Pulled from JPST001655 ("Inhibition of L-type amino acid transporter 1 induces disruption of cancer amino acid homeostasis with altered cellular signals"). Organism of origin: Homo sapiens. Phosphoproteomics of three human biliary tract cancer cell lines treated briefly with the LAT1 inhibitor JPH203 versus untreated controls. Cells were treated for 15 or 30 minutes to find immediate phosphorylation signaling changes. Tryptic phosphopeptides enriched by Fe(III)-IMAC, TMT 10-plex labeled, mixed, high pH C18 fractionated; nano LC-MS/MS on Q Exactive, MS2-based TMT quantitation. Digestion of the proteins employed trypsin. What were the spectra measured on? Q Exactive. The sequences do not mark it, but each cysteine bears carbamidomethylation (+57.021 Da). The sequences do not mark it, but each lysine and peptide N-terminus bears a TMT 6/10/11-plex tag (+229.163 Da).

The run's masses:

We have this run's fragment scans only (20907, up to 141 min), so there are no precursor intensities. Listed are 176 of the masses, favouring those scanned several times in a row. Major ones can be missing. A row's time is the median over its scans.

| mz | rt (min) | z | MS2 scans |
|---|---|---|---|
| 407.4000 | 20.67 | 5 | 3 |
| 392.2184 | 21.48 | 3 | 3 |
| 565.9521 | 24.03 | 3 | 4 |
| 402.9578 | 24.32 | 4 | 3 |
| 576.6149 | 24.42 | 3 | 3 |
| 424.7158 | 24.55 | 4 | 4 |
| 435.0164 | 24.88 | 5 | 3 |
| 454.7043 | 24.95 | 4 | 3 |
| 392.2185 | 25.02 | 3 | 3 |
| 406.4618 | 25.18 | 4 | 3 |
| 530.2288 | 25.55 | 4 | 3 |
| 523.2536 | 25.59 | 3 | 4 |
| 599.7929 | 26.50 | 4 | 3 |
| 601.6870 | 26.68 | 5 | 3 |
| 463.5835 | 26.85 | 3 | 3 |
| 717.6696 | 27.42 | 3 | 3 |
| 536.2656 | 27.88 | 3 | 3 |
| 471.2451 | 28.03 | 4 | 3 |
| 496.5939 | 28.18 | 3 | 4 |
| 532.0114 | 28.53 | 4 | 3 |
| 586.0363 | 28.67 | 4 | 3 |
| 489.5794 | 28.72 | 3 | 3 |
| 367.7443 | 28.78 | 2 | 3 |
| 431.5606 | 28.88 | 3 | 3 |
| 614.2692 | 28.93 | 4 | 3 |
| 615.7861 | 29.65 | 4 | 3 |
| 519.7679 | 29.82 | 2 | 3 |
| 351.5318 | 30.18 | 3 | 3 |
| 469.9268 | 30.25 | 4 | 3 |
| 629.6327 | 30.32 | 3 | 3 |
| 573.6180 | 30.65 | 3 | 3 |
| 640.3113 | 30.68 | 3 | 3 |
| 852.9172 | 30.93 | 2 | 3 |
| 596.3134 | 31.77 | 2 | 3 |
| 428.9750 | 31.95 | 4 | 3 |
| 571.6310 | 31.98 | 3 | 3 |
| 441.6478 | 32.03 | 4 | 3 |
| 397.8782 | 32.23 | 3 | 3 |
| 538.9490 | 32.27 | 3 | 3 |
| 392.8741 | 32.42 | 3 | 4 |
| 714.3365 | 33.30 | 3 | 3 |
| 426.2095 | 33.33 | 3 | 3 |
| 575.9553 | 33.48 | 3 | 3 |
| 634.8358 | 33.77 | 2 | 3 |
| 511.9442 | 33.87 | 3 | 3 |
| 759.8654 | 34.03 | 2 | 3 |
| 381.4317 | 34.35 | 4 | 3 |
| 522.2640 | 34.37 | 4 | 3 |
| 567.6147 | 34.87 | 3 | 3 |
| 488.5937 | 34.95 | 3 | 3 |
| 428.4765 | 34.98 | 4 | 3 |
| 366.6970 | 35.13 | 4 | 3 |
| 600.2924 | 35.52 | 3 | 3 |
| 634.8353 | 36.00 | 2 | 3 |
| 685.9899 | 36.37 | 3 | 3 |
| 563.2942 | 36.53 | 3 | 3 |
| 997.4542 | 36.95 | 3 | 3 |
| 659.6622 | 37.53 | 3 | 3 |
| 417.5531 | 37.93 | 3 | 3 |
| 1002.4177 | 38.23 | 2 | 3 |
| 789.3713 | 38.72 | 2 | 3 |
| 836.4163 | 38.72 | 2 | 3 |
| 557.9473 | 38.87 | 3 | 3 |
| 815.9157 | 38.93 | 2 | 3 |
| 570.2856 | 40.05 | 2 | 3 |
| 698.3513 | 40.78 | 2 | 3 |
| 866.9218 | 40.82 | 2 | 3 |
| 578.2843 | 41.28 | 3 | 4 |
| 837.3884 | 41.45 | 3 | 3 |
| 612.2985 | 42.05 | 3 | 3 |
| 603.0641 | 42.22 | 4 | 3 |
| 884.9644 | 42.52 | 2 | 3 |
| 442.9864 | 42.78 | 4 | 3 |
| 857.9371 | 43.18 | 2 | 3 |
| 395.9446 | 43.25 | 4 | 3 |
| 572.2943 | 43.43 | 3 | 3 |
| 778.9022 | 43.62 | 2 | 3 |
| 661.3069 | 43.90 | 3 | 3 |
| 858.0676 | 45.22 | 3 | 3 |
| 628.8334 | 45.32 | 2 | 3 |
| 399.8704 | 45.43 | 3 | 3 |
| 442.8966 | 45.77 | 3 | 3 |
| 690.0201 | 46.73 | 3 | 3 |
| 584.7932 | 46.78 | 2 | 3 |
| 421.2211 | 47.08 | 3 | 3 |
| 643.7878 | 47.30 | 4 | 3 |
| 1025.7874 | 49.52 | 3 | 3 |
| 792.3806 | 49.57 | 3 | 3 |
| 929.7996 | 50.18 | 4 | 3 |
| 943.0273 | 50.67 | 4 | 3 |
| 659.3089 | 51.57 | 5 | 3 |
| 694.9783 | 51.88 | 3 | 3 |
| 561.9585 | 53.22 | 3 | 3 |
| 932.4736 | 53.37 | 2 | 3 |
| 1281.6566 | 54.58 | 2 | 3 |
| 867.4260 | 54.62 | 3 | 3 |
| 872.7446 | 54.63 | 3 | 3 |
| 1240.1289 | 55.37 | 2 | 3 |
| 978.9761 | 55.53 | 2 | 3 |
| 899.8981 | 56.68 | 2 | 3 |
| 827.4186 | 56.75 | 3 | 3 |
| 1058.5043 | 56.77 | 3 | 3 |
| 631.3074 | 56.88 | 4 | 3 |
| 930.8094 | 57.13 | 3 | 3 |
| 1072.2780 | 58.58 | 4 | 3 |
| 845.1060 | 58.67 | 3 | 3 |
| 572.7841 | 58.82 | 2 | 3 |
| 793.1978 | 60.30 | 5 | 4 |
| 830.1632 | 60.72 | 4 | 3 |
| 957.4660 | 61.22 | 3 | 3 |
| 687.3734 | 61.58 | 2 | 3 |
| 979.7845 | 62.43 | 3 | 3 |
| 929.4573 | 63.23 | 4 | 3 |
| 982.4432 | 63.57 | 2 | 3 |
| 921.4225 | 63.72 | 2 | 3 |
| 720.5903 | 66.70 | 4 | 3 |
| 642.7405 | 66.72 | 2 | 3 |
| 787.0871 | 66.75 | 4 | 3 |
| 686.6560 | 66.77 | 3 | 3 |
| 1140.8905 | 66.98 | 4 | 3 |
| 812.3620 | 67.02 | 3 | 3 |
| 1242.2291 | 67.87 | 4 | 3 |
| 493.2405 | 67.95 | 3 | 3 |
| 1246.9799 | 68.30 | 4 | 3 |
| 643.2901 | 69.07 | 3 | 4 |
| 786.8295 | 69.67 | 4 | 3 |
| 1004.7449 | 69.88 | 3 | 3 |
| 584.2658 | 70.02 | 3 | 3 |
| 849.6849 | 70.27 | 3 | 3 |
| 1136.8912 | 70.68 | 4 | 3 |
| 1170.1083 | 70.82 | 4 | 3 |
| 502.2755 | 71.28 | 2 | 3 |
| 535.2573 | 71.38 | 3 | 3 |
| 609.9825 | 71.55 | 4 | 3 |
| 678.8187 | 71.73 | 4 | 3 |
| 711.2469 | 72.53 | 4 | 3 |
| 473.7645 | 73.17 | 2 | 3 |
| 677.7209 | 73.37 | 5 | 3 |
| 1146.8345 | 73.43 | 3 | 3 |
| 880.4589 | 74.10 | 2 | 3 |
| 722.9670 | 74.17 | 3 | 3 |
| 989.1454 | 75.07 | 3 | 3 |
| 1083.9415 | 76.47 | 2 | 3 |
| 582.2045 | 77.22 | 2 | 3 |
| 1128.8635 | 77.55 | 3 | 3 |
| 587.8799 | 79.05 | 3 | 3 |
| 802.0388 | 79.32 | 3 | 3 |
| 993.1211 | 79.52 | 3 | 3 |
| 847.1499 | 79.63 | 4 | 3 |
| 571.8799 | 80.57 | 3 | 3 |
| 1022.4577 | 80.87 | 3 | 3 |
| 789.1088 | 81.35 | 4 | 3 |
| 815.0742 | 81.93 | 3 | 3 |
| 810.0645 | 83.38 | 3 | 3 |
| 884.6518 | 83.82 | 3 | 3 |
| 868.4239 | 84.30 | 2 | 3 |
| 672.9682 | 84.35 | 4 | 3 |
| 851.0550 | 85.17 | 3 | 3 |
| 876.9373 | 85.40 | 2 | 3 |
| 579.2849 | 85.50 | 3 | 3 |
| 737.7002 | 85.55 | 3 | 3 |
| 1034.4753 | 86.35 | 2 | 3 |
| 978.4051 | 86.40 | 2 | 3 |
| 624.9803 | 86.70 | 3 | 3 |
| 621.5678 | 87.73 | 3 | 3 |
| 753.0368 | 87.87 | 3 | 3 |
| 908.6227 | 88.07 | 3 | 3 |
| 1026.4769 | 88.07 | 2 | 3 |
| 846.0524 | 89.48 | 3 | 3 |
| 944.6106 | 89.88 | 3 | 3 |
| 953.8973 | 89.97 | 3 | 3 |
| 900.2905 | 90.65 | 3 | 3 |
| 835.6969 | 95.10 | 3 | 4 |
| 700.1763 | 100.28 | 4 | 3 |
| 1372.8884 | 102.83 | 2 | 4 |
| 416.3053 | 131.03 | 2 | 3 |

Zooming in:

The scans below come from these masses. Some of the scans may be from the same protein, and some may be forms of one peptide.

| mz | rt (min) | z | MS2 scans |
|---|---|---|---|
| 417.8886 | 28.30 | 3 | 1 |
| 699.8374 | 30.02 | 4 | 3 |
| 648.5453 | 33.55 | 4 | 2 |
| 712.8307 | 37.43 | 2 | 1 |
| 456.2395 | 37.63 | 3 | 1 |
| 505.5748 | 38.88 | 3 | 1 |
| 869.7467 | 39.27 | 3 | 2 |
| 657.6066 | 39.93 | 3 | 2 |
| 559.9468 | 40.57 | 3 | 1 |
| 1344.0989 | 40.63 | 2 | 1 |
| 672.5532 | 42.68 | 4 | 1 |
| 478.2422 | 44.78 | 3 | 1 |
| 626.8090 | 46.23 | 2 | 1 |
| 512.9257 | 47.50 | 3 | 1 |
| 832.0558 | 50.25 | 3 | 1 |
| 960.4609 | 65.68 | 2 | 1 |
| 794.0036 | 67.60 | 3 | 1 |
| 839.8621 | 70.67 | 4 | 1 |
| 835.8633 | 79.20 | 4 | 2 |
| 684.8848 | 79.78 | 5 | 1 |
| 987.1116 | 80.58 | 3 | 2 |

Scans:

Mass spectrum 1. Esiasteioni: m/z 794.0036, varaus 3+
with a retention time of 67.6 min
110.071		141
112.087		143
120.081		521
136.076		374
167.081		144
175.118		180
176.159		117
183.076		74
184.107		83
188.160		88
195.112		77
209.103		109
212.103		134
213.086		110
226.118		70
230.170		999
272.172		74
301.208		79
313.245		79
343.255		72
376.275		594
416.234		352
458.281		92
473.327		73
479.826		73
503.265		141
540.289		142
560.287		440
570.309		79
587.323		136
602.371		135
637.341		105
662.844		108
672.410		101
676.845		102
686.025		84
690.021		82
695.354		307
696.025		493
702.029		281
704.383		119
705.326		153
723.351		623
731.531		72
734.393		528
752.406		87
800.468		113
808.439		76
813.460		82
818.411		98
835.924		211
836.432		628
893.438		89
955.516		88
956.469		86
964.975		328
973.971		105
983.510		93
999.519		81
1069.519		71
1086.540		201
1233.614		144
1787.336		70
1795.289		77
Peaks accounted for: 175.118: y1 +R | 301.208: b1 +A | 416.234: b2 +D | 503.265: b3 +S | 560.287: b4 +G | 723.351: b5 +Y | 836.432: b6 +L | 983.510: b7 +F | 752.406: y7-98 | 695.354: a5 | 808.439: a6 | 112.087: Imm-R-17 | 120.081: Imm-F | 136.076: Imm-Y | 230.170: whole tag
Top candidate: ADSGYLFS[Phospho]GS[Phospho]RPPSQVS[Phospho]R
Match confidence: tentative
Next best: ADSGYLFS[Phospho]GS[Phospho]RPPS[Phospho]QVSR, speculative; ADSGYLFSGS[Phospho]RPPS[Phospho]QVS[Phospho]R, speculative; ADSGYLFS[Phospho]GSRPPS[Phospho]QVS[Phospho]R, speculative

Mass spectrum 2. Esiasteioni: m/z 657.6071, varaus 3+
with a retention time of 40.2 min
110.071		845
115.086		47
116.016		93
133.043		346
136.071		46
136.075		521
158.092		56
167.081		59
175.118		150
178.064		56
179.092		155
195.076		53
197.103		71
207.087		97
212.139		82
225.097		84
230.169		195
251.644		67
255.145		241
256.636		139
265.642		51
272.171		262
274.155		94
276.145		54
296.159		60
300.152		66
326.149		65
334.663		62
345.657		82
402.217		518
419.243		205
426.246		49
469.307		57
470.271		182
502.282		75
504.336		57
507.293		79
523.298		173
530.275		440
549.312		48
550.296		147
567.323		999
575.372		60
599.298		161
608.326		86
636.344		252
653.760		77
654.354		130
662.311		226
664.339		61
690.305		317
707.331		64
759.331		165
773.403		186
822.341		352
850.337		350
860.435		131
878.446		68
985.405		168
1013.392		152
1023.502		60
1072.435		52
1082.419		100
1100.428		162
Peaks accounted for: 175.118: y1 +R | 272.171: y2 +P | 470.271: y4 +PT | 567.323: y5 +P | 402.217: b2 +GD | 530.275: b3 +Q | 690.305: b4 +C | 850.337: b5 +C | 1013.392: b6 +Y | 1100.428: b7 +S | 158.092: y1-17 | 255.145: y2-17 | 549.312: y5-18 | 550.296: y5-17 | 636.344: y6-98 | 773.403: y7-98 | 860.435: y8-98 | 1023.502: y9-98 | 1082.419: b7-18 | 653.760: b9-98^2 | 502.282: a3 | 662.311: a4 | 822.341: a5 | 985.405: a6 | 1072.435: a7 | 197.103: int(SH-28) | 207.087: int(SH-18) | 225.097: int(SH) | 296.159: int(PPT) | 110.071: Imm-H | 133.043: Imm-C(cam) | 136.075: Imm-Y | 230.169: whole tag
Top candidate: GDQCCYSHS[Phospho]PPTPR
Match confidence: firm

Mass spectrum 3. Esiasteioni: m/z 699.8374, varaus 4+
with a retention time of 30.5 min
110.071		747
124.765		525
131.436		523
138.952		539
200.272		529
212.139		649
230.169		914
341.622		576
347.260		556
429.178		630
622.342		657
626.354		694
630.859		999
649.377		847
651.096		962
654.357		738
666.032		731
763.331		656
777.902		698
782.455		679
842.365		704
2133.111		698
Peaks accounted for: no ion series assigned
Top candidate: unidentified

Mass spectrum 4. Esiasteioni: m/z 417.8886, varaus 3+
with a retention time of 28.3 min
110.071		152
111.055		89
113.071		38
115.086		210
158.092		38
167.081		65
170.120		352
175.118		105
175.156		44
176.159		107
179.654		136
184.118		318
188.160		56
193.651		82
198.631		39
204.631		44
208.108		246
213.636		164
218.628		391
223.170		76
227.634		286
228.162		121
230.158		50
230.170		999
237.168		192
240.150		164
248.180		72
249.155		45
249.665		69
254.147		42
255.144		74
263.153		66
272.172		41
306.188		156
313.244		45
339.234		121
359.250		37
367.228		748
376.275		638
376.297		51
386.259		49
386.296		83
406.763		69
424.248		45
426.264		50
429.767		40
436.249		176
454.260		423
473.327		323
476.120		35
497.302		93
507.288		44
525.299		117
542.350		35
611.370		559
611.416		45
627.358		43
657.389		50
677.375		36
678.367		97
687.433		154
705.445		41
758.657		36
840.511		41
Peaks accounted for: 376.275: y1 +K | 473.327: y2 +P | 237.168: y2^2 | 367.228: b1 +H | 184.118: b1^2 | 454.260: b2 +S | 227.634: b2^2 | 525.299: b3 +A | 263.153: b3^2 | 359.250: y1-17 | 542.350: y3-98 | 436.249: b2-18 | 218.628: b2-18^2 | 507.288: b3-18 | 254.147: b3-18^2 | 339.234: a1 | 426.264: a2 | 497.302: a3 | 110.071: Imm-H | 230.170: whole tag
Top candidate: HSASS[Phospho]PK
Match confidence: tentative
Next best: HSAS[Phospho]SPK, speculative

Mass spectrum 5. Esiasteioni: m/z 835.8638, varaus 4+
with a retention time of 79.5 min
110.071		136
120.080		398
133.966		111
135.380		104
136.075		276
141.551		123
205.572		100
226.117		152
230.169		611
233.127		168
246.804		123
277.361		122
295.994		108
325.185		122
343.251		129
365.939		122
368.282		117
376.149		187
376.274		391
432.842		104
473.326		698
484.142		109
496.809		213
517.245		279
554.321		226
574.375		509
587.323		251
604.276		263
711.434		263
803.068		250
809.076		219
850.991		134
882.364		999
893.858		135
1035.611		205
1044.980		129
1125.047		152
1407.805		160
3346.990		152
Peaks accounted for: 376.274: y1 +K | 473.326: y2 +P | 574.375: y3 +T | 711.434: y4 +H | 1035.611: y7 +PQV | 517.245: b3 +DGD | 604.276: b4 +S | 882.364: b6 +YD | 226.117: int(PQ) | 325.185: int(PQV) | 376.149: int(YDP) | 110.071: Imm-H | 120.080: Imm-F | 136.075: Imm-Y | 230.169: whole tag
Top candidate: DGDSYDPYDFS[Phospho]DTEEEMPQVHTPK
Match confidence: tentative
Next best: DGDSYDPYDFSDT[Phospho]EEEMPQVHTPK, speculative; DGDSYDPY[Phospho]DFSDTEEEMPQVHTPK, speculative

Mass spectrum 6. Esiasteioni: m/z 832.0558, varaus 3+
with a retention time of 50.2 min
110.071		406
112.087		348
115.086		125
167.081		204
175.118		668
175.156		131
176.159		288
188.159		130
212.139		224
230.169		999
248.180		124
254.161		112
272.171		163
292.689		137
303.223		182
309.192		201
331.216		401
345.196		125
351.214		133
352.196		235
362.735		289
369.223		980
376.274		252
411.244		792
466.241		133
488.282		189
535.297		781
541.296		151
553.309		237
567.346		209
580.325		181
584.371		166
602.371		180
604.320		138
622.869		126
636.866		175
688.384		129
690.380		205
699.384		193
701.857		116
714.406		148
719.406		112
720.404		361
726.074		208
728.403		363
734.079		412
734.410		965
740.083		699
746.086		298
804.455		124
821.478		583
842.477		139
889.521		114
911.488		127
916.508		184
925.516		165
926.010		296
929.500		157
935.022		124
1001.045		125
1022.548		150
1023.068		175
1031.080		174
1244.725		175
Peaks accounted for: 175.118: y1 +R | 272.171: y2 +P | 369.223: y3 +P | 331.216: b1 +T | 584.371: b3 +PR | 292.689: b3^2 | 254.161: y2-18 | 351.214: y3-18 | 352.196: y3-17 | 535.297: y5-98 | 567.346: b3-17 | 821.478: b6-98 | 411.244: b6-98^2 | 488.282: b8-98^2 | 580.325: b10-98^2 | 636.866: b11-98^2 | 303.223: a1 | 112.087: Imm-R-17 | 230.169: whole tag
Top candidate: TPRPAS[Phospho]PGPSLPARS[Phospho]PS[Phospho]PPR
Match confidence: good

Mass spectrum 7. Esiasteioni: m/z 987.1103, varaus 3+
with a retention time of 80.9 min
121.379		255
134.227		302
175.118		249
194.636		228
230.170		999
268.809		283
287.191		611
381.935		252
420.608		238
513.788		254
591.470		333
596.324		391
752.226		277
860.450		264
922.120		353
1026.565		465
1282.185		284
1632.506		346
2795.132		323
Peaks accounted for: no ion series assigned
Top candidate: unknown

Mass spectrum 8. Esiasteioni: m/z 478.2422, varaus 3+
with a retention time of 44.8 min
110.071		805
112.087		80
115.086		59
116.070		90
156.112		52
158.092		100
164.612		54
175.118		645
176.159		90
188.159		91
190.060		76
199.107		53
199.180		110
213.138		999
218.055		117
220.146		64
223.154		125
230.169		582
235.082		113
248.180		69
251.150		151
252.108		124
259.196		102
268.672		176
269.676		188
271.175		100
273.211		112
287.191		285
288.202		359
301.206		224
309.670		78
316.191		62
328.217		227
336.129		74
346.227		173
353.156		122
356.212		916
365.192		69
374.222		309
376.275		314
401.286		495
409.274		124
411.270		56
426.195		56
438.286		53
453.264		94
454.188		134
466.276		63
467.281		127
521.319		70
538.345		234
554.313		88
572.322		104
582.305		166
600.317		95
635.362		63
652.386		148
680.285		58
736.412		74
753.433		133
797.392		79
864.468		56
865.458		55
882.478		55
Peaks accounted for: 175.118: y1 +R | 288.202: y2 +I | 401.286: y3 +L | 538.345: y4 +H | 269.676: y4^2 | 652.386: y5 +N | 753.433: y6 +T | 882.478: y7 +E | 287.191: b1 +G | 454.188: b2 +S[Phospho] | 680.285: b4 +PE | 158.092: y1-17 | 271.175: y2-17 | 521.319: y4-17 | 635.362: y5-17 | 736.412: y6-17 | 864.468: y7-18 | 865.458: y7-17 | 356.212: b2-98 | 453.264: b3-98 | 582.305: b4-98 | 797.392: b6-98 | 259.196: a1 | 426.195: a2 | 223.154: int(HL-28) | 251.150: int(HL) | 252.108: int(NH) | 353.156: int(TNH) | 365.192: int(NHL) | 110.071: Imm-H | 112.087: Imm-R-17 | 230.169: whole tag
Top candidate: GS[Phospho]PETNHLIR
Match confidence: firm

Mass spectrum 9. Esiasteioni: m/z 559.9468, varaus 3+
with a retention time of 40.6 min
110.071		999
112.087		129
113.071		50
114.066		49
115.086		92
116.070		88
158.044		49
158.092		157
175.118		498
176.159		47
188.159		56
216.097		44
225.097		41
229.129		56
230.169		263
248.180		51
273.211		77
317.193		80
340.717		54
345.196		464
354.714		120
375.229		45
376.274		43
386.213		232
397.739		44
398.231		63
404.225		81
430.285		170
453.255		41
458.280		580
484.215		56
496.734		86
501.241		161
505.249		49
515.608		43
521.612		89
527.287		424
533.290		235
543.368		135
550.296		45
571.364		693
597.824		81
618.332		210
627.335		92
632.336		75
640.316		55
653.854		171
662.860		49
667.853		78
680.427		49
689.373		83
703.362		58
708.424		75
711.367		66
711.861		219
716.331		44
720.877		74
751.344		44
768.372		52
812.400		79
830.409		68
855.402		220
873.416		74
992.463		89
Peaks accounted for: 175.118: y1 +R | 317.193: y3 +AA | 345.196: b1 +D | 458.280: b2 +L | 571.364: b3 +L | 708.424: b4 +H | 354.714: b4^2 | 398.231: b5^2 +S | 597.824: b8^2 +QRD | 158.092: y1-17 | 229.129: y2-17 | 386.213: y4-98 | 501.241: y5-98 | 505.249: y9-98^2 | 618.332: y11-98^2 | 453.255: b6-18^2 | 632.336: b9-98^2 | 667.853: b10-98^2 | 430.285: a2 | 543.368: a3 | 680.427: a4 | 527.287: parent-98^3 | 216.097: int(SQ) | 225.097: int(HS) | 110.071: Imm-H | 112.087: Imm-R-17 | 230.169: whole tag
Top candidate: DLLHSQRDS[Phospho]AAR
Match confidence: firm

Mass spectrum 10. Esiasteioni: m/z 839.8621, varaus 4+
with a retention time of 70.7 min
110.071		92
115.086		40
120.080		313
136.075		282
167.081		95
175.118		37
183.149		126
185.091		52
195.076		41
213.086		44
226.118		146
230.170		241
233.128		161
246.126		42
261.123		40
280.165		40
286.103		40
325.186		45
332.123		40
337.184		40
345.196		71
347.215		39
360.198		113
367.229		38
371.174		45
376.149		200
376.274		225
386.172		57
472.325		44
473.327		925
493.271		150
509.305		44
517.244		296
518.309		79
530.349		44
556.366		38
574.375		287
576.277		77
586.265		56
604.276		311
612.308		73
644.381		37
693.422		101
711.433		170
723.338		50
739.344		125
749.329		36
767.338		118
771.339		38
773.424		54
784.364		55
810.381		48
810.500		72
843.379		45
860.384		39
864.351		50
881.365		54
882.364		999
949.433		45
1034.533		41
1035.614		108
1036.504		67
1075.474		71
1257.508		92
Peaks accounted for: 376.274: y1 +K | 473.327: y2 +P | 574.375: y3 +T | 711.433: y4 +H | 810.500: y5 +V | 1035.614: y7 +PQ | 518.309: y7^2 | 345.196: b1 +D | 517.244: b3 +GD | 604.276: b4 +S | 767.338: b5 +Y | 882.364: b6 +D | 1257.508: b9 +PYD | 556.366: y3-18 | 693.422: y4-18 | 347.215: y4-18^2 | 509.305: y7-18^2 | 586.265: b4-18 | 749.329: b5-18 | 864.351: b6-18 | 576.277: a4 | 739.344: a5 | 185.091: int(DP-28) | 213.086: int(DP) | 226.118: int(PQ) | 233.128: int(PY-28) | 261.123: int(PY) | 325.186: int(PQV) | 376.149: int(YDP) | 110.071: Imm-H | 120.080: Imm-F | 136.075: Imm-Y | 230.170: whole tag
Top candidate: DGDSYDPYDFS[Phospho]DTEEEM[Oxidation]PQVHTPK
Match confidence: tentative
Next best: DGDSYDPYDFSDT[Phospho]EEEM[Oxidation]PQVHTPK, speculative

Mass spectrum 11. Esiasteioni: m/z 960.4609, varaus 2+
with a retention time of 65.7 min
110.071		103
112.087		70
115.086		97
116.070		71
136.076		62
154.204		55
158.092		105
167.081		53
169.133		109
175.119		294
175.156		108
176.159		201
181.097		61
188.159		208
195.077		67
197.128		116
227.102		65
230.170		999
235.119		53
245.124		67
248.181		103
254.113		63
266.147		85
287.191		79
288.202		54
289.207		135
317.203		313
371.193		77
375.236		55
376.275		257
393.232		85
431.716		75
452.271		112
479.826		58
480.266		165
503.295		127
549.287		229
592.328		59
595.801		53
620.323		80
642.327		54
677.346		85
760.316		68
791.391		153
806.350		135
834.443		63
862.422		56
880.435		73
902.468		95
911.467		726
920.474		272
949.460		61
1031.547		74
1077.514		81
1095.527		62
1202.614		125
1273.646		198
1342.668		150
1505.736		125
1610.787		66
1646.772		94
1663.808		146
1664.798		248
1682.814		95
Peaks accounted for: 175.119: y1 +R | 375.236: y3 +LS | 503.295: y4 +Q | 1031.547: y9 | 1202.614: y11 +GN | 1273.646: y12 +A | 317.203: b1 +S | 480.266: b2 +Y | 158.092: y1-17 | 245.124: y2-17 | 1342.668: y13-98 | 1505.736: y14-98 | 549.287: b3-98 | 620.323: b4-98 | 677.346: b5-98 | 791.391: b6-98 | 862.422: b7-98 | 949.460: b8-98 | 1077.514: b9-98 | 289.207: a1 | 452.271: a2 | 911.467: parent-98^2 | 371.193: int(QLE) | 112.087: Imm-R-17 | 136.076: Imm-Y | 230.170: whole tag
Top candidate: SYS[Phospho]AGNASQLEQLSR
Match confidence: firm

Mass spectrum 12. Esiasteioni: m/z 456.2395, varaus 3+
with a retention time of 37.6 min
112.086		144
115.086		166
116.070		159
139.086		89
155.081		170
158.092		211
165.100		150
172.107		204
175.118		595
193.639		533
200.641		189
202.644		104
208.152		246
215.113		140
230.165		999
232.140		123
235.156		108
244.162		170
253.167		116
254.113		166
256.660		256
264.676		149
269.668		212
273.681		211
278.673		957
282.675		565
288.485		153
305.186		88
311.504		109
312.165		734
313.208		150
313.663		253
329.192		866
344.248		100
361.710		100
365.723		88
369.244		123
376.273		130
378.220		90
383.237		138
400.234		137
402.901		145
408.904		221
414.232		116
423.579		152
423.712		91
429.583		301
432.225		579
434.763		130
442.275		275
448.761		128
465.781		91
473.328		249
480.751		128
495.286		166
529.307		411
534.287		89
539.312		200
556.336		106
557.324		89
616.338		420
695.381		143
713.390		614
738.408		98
Peaks accounted for: 175.118: y1 +R | 232.140: y2 +G | 329.192: y3 +P | 165.100: y3^2 | 442.275: y4 +L | 529.307: y5 +S | 616.338: y6 +S | 713.390: y7 +P | 193.639: b1^2 +R | 244.162: b2^2 +T | 158.092: y1-17 | 215.113: y2-17 | 312.165: y3-17 | 695.381: y7-18 | 235.156: b2-18^2 | 556.336: b3-98 | 278.673: b3-98^2 | 414.232: b6-98^2 | 423.579: parent-98^3 | 155.081: int(PG) | 112.086: Imm-R-17
Top candidate: RTS[Phospho]PSSLPGR
Match confidence: good
Next best: RT[Phospho]SPSSLPGR, speculative

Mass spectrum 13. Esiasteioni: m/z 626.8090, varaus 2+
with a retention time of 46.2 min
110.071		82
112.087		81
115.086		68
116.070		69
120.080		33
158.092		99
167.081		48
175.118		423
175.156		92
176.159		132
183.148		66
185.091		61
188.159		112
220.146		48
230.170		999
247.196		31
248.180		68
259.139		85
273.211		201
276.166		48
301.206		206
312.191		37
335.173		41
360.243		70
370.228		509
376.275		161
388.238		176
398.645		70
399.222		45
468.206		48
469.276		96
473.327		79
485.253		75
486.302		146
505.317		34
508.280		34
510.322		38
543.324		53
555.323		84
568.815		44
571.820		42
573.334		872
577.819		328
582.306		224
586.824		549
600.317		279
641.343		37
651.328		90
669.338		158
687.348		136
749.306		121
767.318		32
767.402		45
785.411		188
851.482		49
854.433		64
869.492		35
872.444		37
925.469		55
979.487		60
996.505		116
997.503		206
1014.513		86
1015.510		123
Peaks accounted for: 175.118: y1 +R | 276.166: y2 +T | 486.302: y4 +PL | 573.334: y5 +S | 785.411: y7 +PD | 301.206: b1 +A | 468.206: b2 +S[Phospho] | 767.318: b5 +PDS | 158.092: y1-17 | 259.139: y2-17 | 469.276: y4-17 | 555.323: y5-18 | 767.402: y7-18 | 854.433: y8-98 | 370.228: b2-98 | 582.306: b4-98 | 669.338: b5-98 | 749.306: b5-18 | 273.211: a1 | 577.819: parent-98^2 | 167.081: int(SP-18) | 185.091: int(SP) | 312.191: int(PLT) | 399.222: int(SPLT) | 112.087: Imm-R-17 | 230.170: whole tag
Top candidate: AS[Phospho]PDSPLTR
Match confidence: firm

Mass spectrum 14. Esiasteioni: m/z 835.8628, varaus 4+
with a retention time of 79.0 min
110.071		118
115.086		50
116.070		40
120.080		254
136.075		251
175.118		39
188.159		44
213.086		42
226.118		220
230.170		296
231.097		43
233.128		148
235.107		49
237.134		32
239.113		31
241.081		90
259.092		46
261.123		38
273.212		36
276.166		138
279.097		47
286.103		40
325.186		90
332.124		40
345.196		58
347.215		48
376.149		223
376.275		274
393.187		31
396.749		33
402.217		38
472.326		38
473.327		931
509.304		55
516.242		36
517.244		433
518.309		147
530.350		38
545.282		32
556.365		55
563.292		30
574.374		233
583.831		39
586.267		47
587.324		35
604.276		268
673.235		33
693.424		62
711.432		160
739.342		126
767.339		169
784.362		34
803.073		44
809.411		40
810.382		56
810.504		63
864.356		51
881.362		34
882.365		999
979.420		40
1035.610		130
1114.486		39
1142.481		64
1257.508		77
Peaks accounted for: 376.275: y1 +K | 473.327: y2 +P | 574.374: y3 +T | 711.432: y4 +H | 810.504: y5 +V | 1035.610: y7 +PQ | 518.309: y7^2 | 583.831: y8^2 +M | 345.196: b1 +D | 402.217: b2 +G | 517.244: b3 +D | 604.276: b4 +S | 767.339: b5 +Y | 882.365: b6 +D | 979.420: b7 +P | 1142.481: b8 +Y | 1257.508: b9 +D | 556.365: y3-18 | 693.424: y4-18 | 347.215: y4-18^2 | 396.749: y5-18^2 | 509.304: y7-18^2 | 586.267: b4-18 | 864.356: b6-18 | 739.342: a5 | 1114.486: a8 | 213.086: int(DP) | 226.118: int(PQ) | 231.097: int(TE) | 233.128: int(PY-28) | 237.134: int(VH) | 239.113: int(HT) | 241.081: int(EE-18) | 259.092: int(EE) | 261.123: int(PY) | 279.097: int(YD) | 325.186: int(PQV) | 376.149: int(YDP) | 563.292: int(PQVHT) | 110.071: Imm-H | 120.080: Imm-F | 136.075: Imm-Y | 230.170: whole tag
Top candidate: DGDSYDPYDFS[Phospho]DTEEEMPQVHTPK
Match confidence: tentative
Next best: DGDSYDPYDFSDT[Phospho]EEEMPQVHTPK, speculative

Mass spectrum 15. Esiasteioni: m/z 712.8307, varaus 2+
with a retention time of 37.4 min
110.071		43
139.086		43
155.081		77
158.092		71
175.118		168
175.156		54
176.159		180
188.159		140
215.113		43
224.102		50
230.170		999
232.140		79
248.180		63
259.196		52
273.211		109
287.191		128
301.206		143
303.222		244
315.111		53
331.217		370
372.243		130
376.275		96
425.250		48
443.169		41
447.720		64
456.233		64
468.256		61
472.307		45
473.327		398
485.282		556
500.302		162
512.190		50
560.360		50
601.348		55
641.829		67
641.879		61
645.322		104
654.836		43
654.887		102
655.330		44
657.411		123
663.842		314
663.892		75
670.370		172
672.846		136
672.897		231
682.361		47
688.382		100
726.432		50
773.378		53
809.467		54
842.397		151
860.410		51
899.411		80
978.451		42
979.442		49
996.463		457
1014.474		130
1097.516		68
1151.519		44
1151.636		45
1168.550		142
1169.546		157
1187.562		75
Peaks accounted for: 175.118: y1 +R | 232.140: y2 +G | 485.282: y5 +PGV | 331.217: b1 +T | 645.322: b4 +PGC | 773.378: b5 +Q | 158.092: y1-17 | 215.113: y2-17 | 468.256: y5-17 | 682.361: y7-98 | 899.411: y9-98 | 842.397: b6-98 | 303.222: a1 | 663.842: parent-98^2 | 315.111: int(PGC) | 443.169: int(PGCQ) | 230.170: whole tag
Top candidate: TPGCQS[Phospho]PGVGR
Match confidence: firm

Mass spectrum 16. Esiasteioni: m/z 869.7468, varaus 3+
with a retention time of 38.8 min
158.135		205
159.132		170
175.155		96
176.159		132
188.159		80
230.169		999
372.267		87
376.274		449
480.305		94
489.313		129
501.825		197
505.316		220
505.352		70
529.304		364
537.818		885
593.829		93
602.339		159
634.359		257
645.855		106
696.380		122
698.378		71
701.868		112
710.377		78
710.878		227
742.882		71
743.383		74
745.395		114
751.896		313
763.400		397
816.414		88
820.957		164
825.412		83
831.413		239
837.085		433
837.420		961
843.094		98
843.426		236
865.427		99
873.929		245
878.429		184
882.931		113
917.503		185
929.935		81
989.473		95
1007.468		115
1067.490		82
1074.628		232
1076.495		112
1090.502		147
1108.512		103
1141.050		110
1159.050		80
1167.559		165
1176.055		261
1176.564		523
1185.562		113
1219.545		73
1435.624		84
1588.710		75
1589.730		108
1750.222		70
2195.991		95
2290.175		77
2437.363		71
Peaks accounted for: 376.274: y1 +K | 505.316: y2 +E | 634.359: y3 +E | 763.400: y4 +E | 878.429: y5 +D | 1007.468: y6 +E | 372.267: b2^2 +KR | 480.305: b4^2 +SE | 1074.628: b5 +D | 537.818: b5^2 | 602.339: b6^2 +E | 645.855: b7^2 +S | 710.377: b8^2 +E | 745.395: y4-18 | 1090.502: y7-98 | 1219.545: y8-98 | 1435.624: y10-98 | 529.304: b5-17^2 | 593.829: b6-17^2 | 701.868: b8-17^2 | 751.896: b9-98^2 | 816.414: b10-98^2 | 873.929: b11-98^2 | 1067.490: b14-98^2 | 837.085: parent-98^3 | 230.169: whole tag | 837.420: parent-98^3 iso1
Top candidate: KRSEDESET[Phospho]EDEEEK
Match confidence: firm

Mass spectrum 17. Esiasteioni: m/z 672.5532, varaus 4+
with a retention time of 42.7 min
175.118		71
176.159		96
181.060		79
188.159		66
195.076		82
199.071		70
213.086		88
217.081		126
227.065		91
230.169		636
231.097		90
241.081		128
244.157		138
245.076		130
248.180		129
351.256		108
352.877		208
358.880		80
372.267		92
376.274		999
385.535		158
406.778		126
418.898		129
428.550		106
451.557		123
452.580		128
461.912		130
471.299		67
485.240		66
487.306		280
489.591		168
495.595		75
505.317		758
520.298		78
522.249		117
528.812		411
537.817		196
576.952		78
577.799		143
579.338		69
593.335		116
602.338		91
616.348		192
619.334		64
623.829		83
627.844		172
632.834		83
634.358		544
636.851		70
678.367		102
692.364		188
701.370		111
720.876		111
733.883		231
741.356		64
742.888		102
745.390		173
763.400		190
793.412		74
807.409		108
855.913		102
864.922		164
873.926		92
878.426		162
Against scan 16, the neutral mass is about 79.97 Da heavier. The peaks in common include that scan's b2^2, y1, y2, y3, y4 and y5. Moved by the same mass, divided by the ion's charge: scan 16's b5^2 to 577.799.
Peaks accounted for: 376.274: y1 +K | 505.317: y2 +E | 634.358: y3 +E | 763.400: y4 +E | 878.426: y5 +D | 372.267: b2^2 +KR | 577.799: b5^2 +S[Phospho]ED | 385.535: b5^3 | 428.550: b6^3 +E | 487.306: y2-18 | 244.157: y2-18^2 | 616.348: y3-18 | 745.390: y4-18 | 406.778: b3-98^2 | 471.299: b4-98^2 | 528.812: b5-98^2 | 593.335: b6-98^2 | 636.851: b7-98^2 | 701.370: b8-98^2 | 741.356: b8-18^2 | 199.071: int(ES-18) | 217.081: int(ES) | 227.065: int(ED-18) | 245.076: int(ED) | 230.169: whole tag
Top candidate: KRS[Phospho]EDESET[Phospho]EDEEEK
Match confidence: good
Next best: KRS[Phospho]EDES[Phospho]ETEDEEEK, speculative

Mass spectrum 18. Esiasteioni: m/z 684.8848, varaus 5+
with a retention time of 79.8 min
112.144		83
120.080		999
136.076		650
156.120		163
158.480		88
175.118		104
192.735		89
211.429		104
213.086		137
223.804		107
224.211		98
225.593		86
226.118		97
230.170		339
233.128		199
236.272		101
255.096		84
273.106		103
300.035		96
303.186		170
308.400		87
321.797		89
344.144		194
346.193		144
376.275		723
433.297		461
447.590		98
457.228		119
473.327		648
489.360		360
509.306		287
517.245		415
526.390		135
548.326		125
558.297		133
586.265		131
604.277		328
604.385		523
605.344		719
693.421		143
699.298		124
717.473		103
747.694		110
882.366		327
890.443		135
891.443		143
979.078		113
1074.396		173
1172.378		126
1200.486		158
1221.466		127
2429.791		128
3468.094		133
Peaks accounted for: 376.275: y1 +K | 473.327: y2 +P | 558.297: y7^2 | 517.245: b3 +DGD | 604.277: b4 +S | 882.366: b6 +YD | 693.421: y4-98 | 509.306: y7-98^2 | 586.265: b4-18 | 213.086: int(DP) | 226.118: int(PQ) | 120.080: Imm-F | 136.076: Imm-Y | 230.170: whole tag
Top candidate: DGDSYDPY[Phospho]DFSDTEEEMPQVHT[Phospho]PK
Match confidence: tentative
Next best: DGDSYDPYDFS[Phospho]DTEEEMPQVHT[Phospho]PK, speculative; DGDSYDPYDFSDT[Phospho]EEEMPQVHT[Phospho]PK, speculative

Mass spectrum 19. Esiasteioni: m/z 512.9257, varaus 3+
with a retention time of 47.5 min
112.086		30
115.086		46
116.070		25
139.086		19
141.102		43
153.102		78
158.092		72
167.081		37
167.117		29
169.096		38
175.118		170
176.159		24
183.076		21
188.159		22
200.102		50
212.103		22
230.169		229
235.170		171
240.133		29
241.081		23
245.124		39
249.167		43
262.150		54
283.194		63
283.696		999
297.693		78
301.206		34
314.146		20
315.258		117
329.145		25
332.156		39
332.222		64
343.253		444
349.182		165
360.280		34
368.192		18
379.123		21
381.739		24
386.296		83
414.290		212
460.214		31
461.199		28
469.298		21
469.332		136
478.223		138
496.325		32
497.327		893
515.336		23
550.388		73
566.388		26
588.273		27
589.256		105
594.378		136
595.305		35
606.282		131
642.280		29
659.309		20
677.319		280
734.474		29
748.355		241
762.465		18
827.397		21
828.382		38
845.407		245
Peaks accounted for: 175.118: y1 +R | 262.150: y2 +S | 349.182: y3 +S | 478.223: y4 +E | 606.282: y5 +Q | 677.319: y6 +A | 748.355: y7 +A | 845.407: y8 +P | 343.253: b1 +L | 414.290: b2 +A | 595.305: b3 +T[Phospho] | 158.092: y1-17 | 245.124: y2-17 | 332.156: y3-17 | 460.214: y4-18 | 461.199: y4-17 | 588.273: y5-18 | 589.256: y5-17 | 659.309: y6-18 | 827.397: y8-18 | 828.382: y8-17 | 497.327: b3-98 | 594.378: b4-98 | 762.465: b6-98 | 315.258: a1 | 386.296: a2 | 141.102: int(PA-28) | 169.096: int(PA) | 200.102: int(AQ) | 240.133: int(PAA) | 329.145: int(AQE) | 368.192: int(PAAQ) | 112.086: Imm-R-17 | 230.169: whole tag
Top candidate: LAT[Phospho]PPAAQESSR
Match confidence: firm

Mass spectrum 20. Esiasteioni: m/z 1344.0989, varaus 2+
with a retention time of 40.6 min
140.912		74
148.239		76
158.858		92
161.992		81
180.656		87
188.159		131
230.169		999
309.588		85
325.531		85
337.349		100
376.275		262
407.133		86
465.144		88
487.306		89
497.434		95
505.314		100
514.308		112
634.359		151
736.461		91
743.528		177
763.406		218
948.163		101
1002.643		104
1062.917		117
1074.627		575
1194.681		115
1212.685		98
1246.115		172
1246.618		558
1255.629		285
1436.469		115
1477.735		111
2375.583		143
Same neutral mass as scan 17, in a different charge state, but 2 min earlier. A modification may sit on another residue here, which would move the fragments between the two sites. The peaks in common include that scan's y1, y2, y3 and y4.
Peaks accounted for: 376.275: y1 +K | 505.314: y2 +E | 634.359: y3 +E | 763.406: y4 +E | 743.528: b2 +KR | 1074.627: b5 +SED | 487.306: y2-18 | 230.169: whole tag
Top candidate: KRSEDES[Phospho]ET[Phospho]EDEEEK
Match confidence: good

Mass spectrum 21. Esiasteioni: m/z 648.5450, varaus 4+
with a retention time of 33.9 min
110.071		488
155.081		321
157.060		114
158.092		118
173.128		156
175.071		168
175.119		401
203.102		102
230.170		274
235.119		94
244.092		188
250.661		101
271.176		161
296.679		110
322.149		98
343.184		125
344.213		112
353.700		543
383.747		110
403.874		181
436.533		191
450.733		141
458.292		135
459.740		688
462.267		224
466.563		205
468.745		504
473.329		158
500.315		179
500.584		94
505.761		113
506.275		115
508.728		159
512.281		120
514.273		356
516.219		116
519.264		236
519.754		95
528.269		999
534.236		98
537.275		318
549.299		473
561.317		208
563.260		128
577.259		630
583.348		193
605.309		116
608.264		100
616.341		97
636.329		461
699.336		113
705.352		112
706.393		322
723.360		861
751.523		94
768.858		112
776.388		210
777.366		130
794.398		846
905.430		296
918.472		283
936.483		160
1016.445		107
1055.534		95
Peaks accounted for: 175.119: y1 +R | 462.267: y4 +SSL | 549.299: y5 +S | 636.329: y6 +S | 723.360: y7 +S | 794.398: y8 +A | 344.213: b1 +N | 500.315: b2 +R | 250.661: b2^2 | 1016.445: b6 | 508.728: b6^2 | 577.259: b7^2 +H | 436.533: b9^3 +PG | 158.092: y1-17 | 271.176: y2-17 | 705.352: y7-18 | 776.388: y8-18 | 777.366: y8-17 | 905.430: y9-17 | 706.393: b4-98 | 353.700: b4-98^2 | 918.472: b6-98 | 459.740: b6-98^2 | 1055.534: b7-98 | 528.269: b7-98^2 | 605.309: b9-98^2 | 699.336: b11-98^2 | 155.081: int(PG) | 157.060: int(SS-18) | 175.071: int(SS) | 235.119: int(HP) | 110.071: Imm-H | 230.170: whole tag
Top candidate: NRHS[Phospho]PDHPGMGSSQASSSSSLR
Match confidence: firm

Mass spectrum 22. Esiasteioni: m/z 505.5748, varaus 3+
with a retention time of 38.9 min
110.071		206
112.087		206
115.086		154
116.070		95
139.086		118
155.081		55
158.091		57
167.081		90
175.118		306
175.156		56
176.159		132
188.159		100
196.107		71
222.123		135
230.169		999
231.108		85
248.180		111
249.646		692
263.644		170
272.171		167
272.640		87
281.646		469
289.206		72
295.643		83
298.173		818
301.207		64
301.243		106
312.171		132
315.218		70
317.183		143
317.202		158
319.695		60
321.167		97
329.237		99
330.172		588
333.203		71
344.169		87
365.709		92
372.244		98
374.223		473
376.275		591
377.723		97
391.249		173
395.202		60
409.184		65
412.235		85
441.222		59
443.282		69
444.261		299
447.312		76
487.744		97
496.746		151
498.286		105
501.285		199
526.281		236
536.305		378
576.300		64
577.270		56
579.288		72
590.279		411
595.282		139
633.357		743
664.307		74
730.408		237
Peaks accounted for: 376.275: y1 +K | 536.305: y2 +C | 633.357: y3 +P | 317.183: y3^2 | 730.408: y4 +P | 365.709: y4^2 | 317.202: b1 +S | 374.223: b2 +G | 590.279: b4-98 | 289.206: a1 | 230.169: whole tag
Top candidate: SGM[Oxidation]S[Phospho]PPPCK
Match confidence: firm

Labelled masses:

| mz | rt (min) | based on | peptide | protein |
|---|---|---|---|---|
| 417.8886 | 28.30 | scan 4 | HSASS[Phospho]PK (site uncertain) | RAD54L2 |
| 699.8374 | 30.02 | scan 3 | no label | - |
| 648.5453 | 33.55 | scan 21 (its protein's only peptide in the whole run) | NRHS[Phospho]PDHPGMGSSQASSSSSLR | MED19 (rests on one peptide) |
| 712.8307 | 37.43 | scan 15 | TPGCQS[Phospho]PGVGR | AXIN2 |
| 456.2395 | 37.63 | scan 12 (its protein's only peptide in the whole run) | RTS[Phospho]PSSLPGR (site uncertain) | TMEM201 (rests on one peptide) |
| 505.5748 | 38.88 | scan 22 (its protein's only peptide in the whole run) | SGM[Oxidation]S[Phospho]PPPCK | ESRP2 (rests on one peptide) |
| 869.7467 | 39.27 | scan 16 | KRSEDESET[Phospho]EDEEEK | MCM3 |
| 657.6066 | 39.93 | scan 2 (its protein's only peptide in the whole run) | GDQCCYSHS[Phospho]PPTPR | TRMT1 (rests on one peptide) |
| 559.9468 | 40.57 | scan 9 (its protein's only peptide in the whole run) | DLLHSQRDS[Phospho]AAR | PASK (rests on one peptide) |
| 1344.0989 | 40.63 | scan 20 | KRSEDES[Phospho]ET[Phospho]EDEEEK | MCM3 |
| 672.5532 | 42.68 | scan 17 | KRS[Phospho]EDESET[Phospho]EDEEEK (site uncertain) | MCM3 |
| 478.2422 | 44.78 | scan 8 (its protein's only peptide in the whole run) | GS[Phospho]PETNHLIR | CDCA2 (rests on one peptide) |
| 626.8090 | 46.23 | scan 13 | AS[Phospho]PDSPLTR | AXIN2 |
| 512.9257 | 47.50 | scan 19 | LAT[Phospho]PPAAQESSR | RAD54L2 |
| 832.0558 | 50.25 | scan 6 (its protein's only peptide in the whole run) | TPRPAS[Phospho]PGPSLPARS[Phospho]PS[Phospho]PPR | MICALL2 (rests on one peptide) |
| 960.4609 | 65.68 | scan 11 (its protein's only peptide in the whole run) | SYS[Phospho]AGNASQLEQLSR | KANK1 (rests on one peptide) |
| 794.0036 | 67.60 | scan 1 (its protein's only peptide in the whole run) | ADSGYLFS[Phospho]GS[Phospho]RPPSQVS[Phospho]R (site uncertain) | TMEM201 (rests on one peptide) |
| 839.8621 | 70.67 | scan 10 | DGDSYDPYDFS[Phospho]DTEEEM[Oxidation]PQVHTPK (site uncertain) | MCM3 |
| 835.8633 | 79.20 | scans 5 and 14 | DGDSYDPYDFS[Phospho]DTEEEMPQVHTPK (site uncertain) | MCM3 |
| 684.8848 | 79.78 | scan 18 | DGDSYDPY[Phospho]DFSDTEEEMPQVHT[Phospho]PK (site uncertain) | MCM3 |
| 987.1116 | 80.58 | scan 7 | no label | - |

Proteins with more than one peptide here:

- Scans 1 and 12: 2 peptides of Transmembrane protein 201 (TMEM201, Q5SNT2). These scans cover residues 439-448 and 464-481 of its 666 residues.
- Scans 4 and 19: 2 peptides of Helicase ARIP4 (RAD54L2, Q9Y4B4). These scans cover residues 1151-1157 and 1258-1269 of its 1467 residues.
- Scans 5, 10, 14, 16, 17, 18 and 20: 2 peptides of DNA replication licensing factor MCM3 (MCM3, P25205). These scans cover residues 666-680 and 701-724 of its 808 residues.
- Scans 13 and 15: 2 peptides of Axin-2 (AXIN2, Q9Y2T1). These scans cover residues 69-77 and 449-459 of its 843 residues.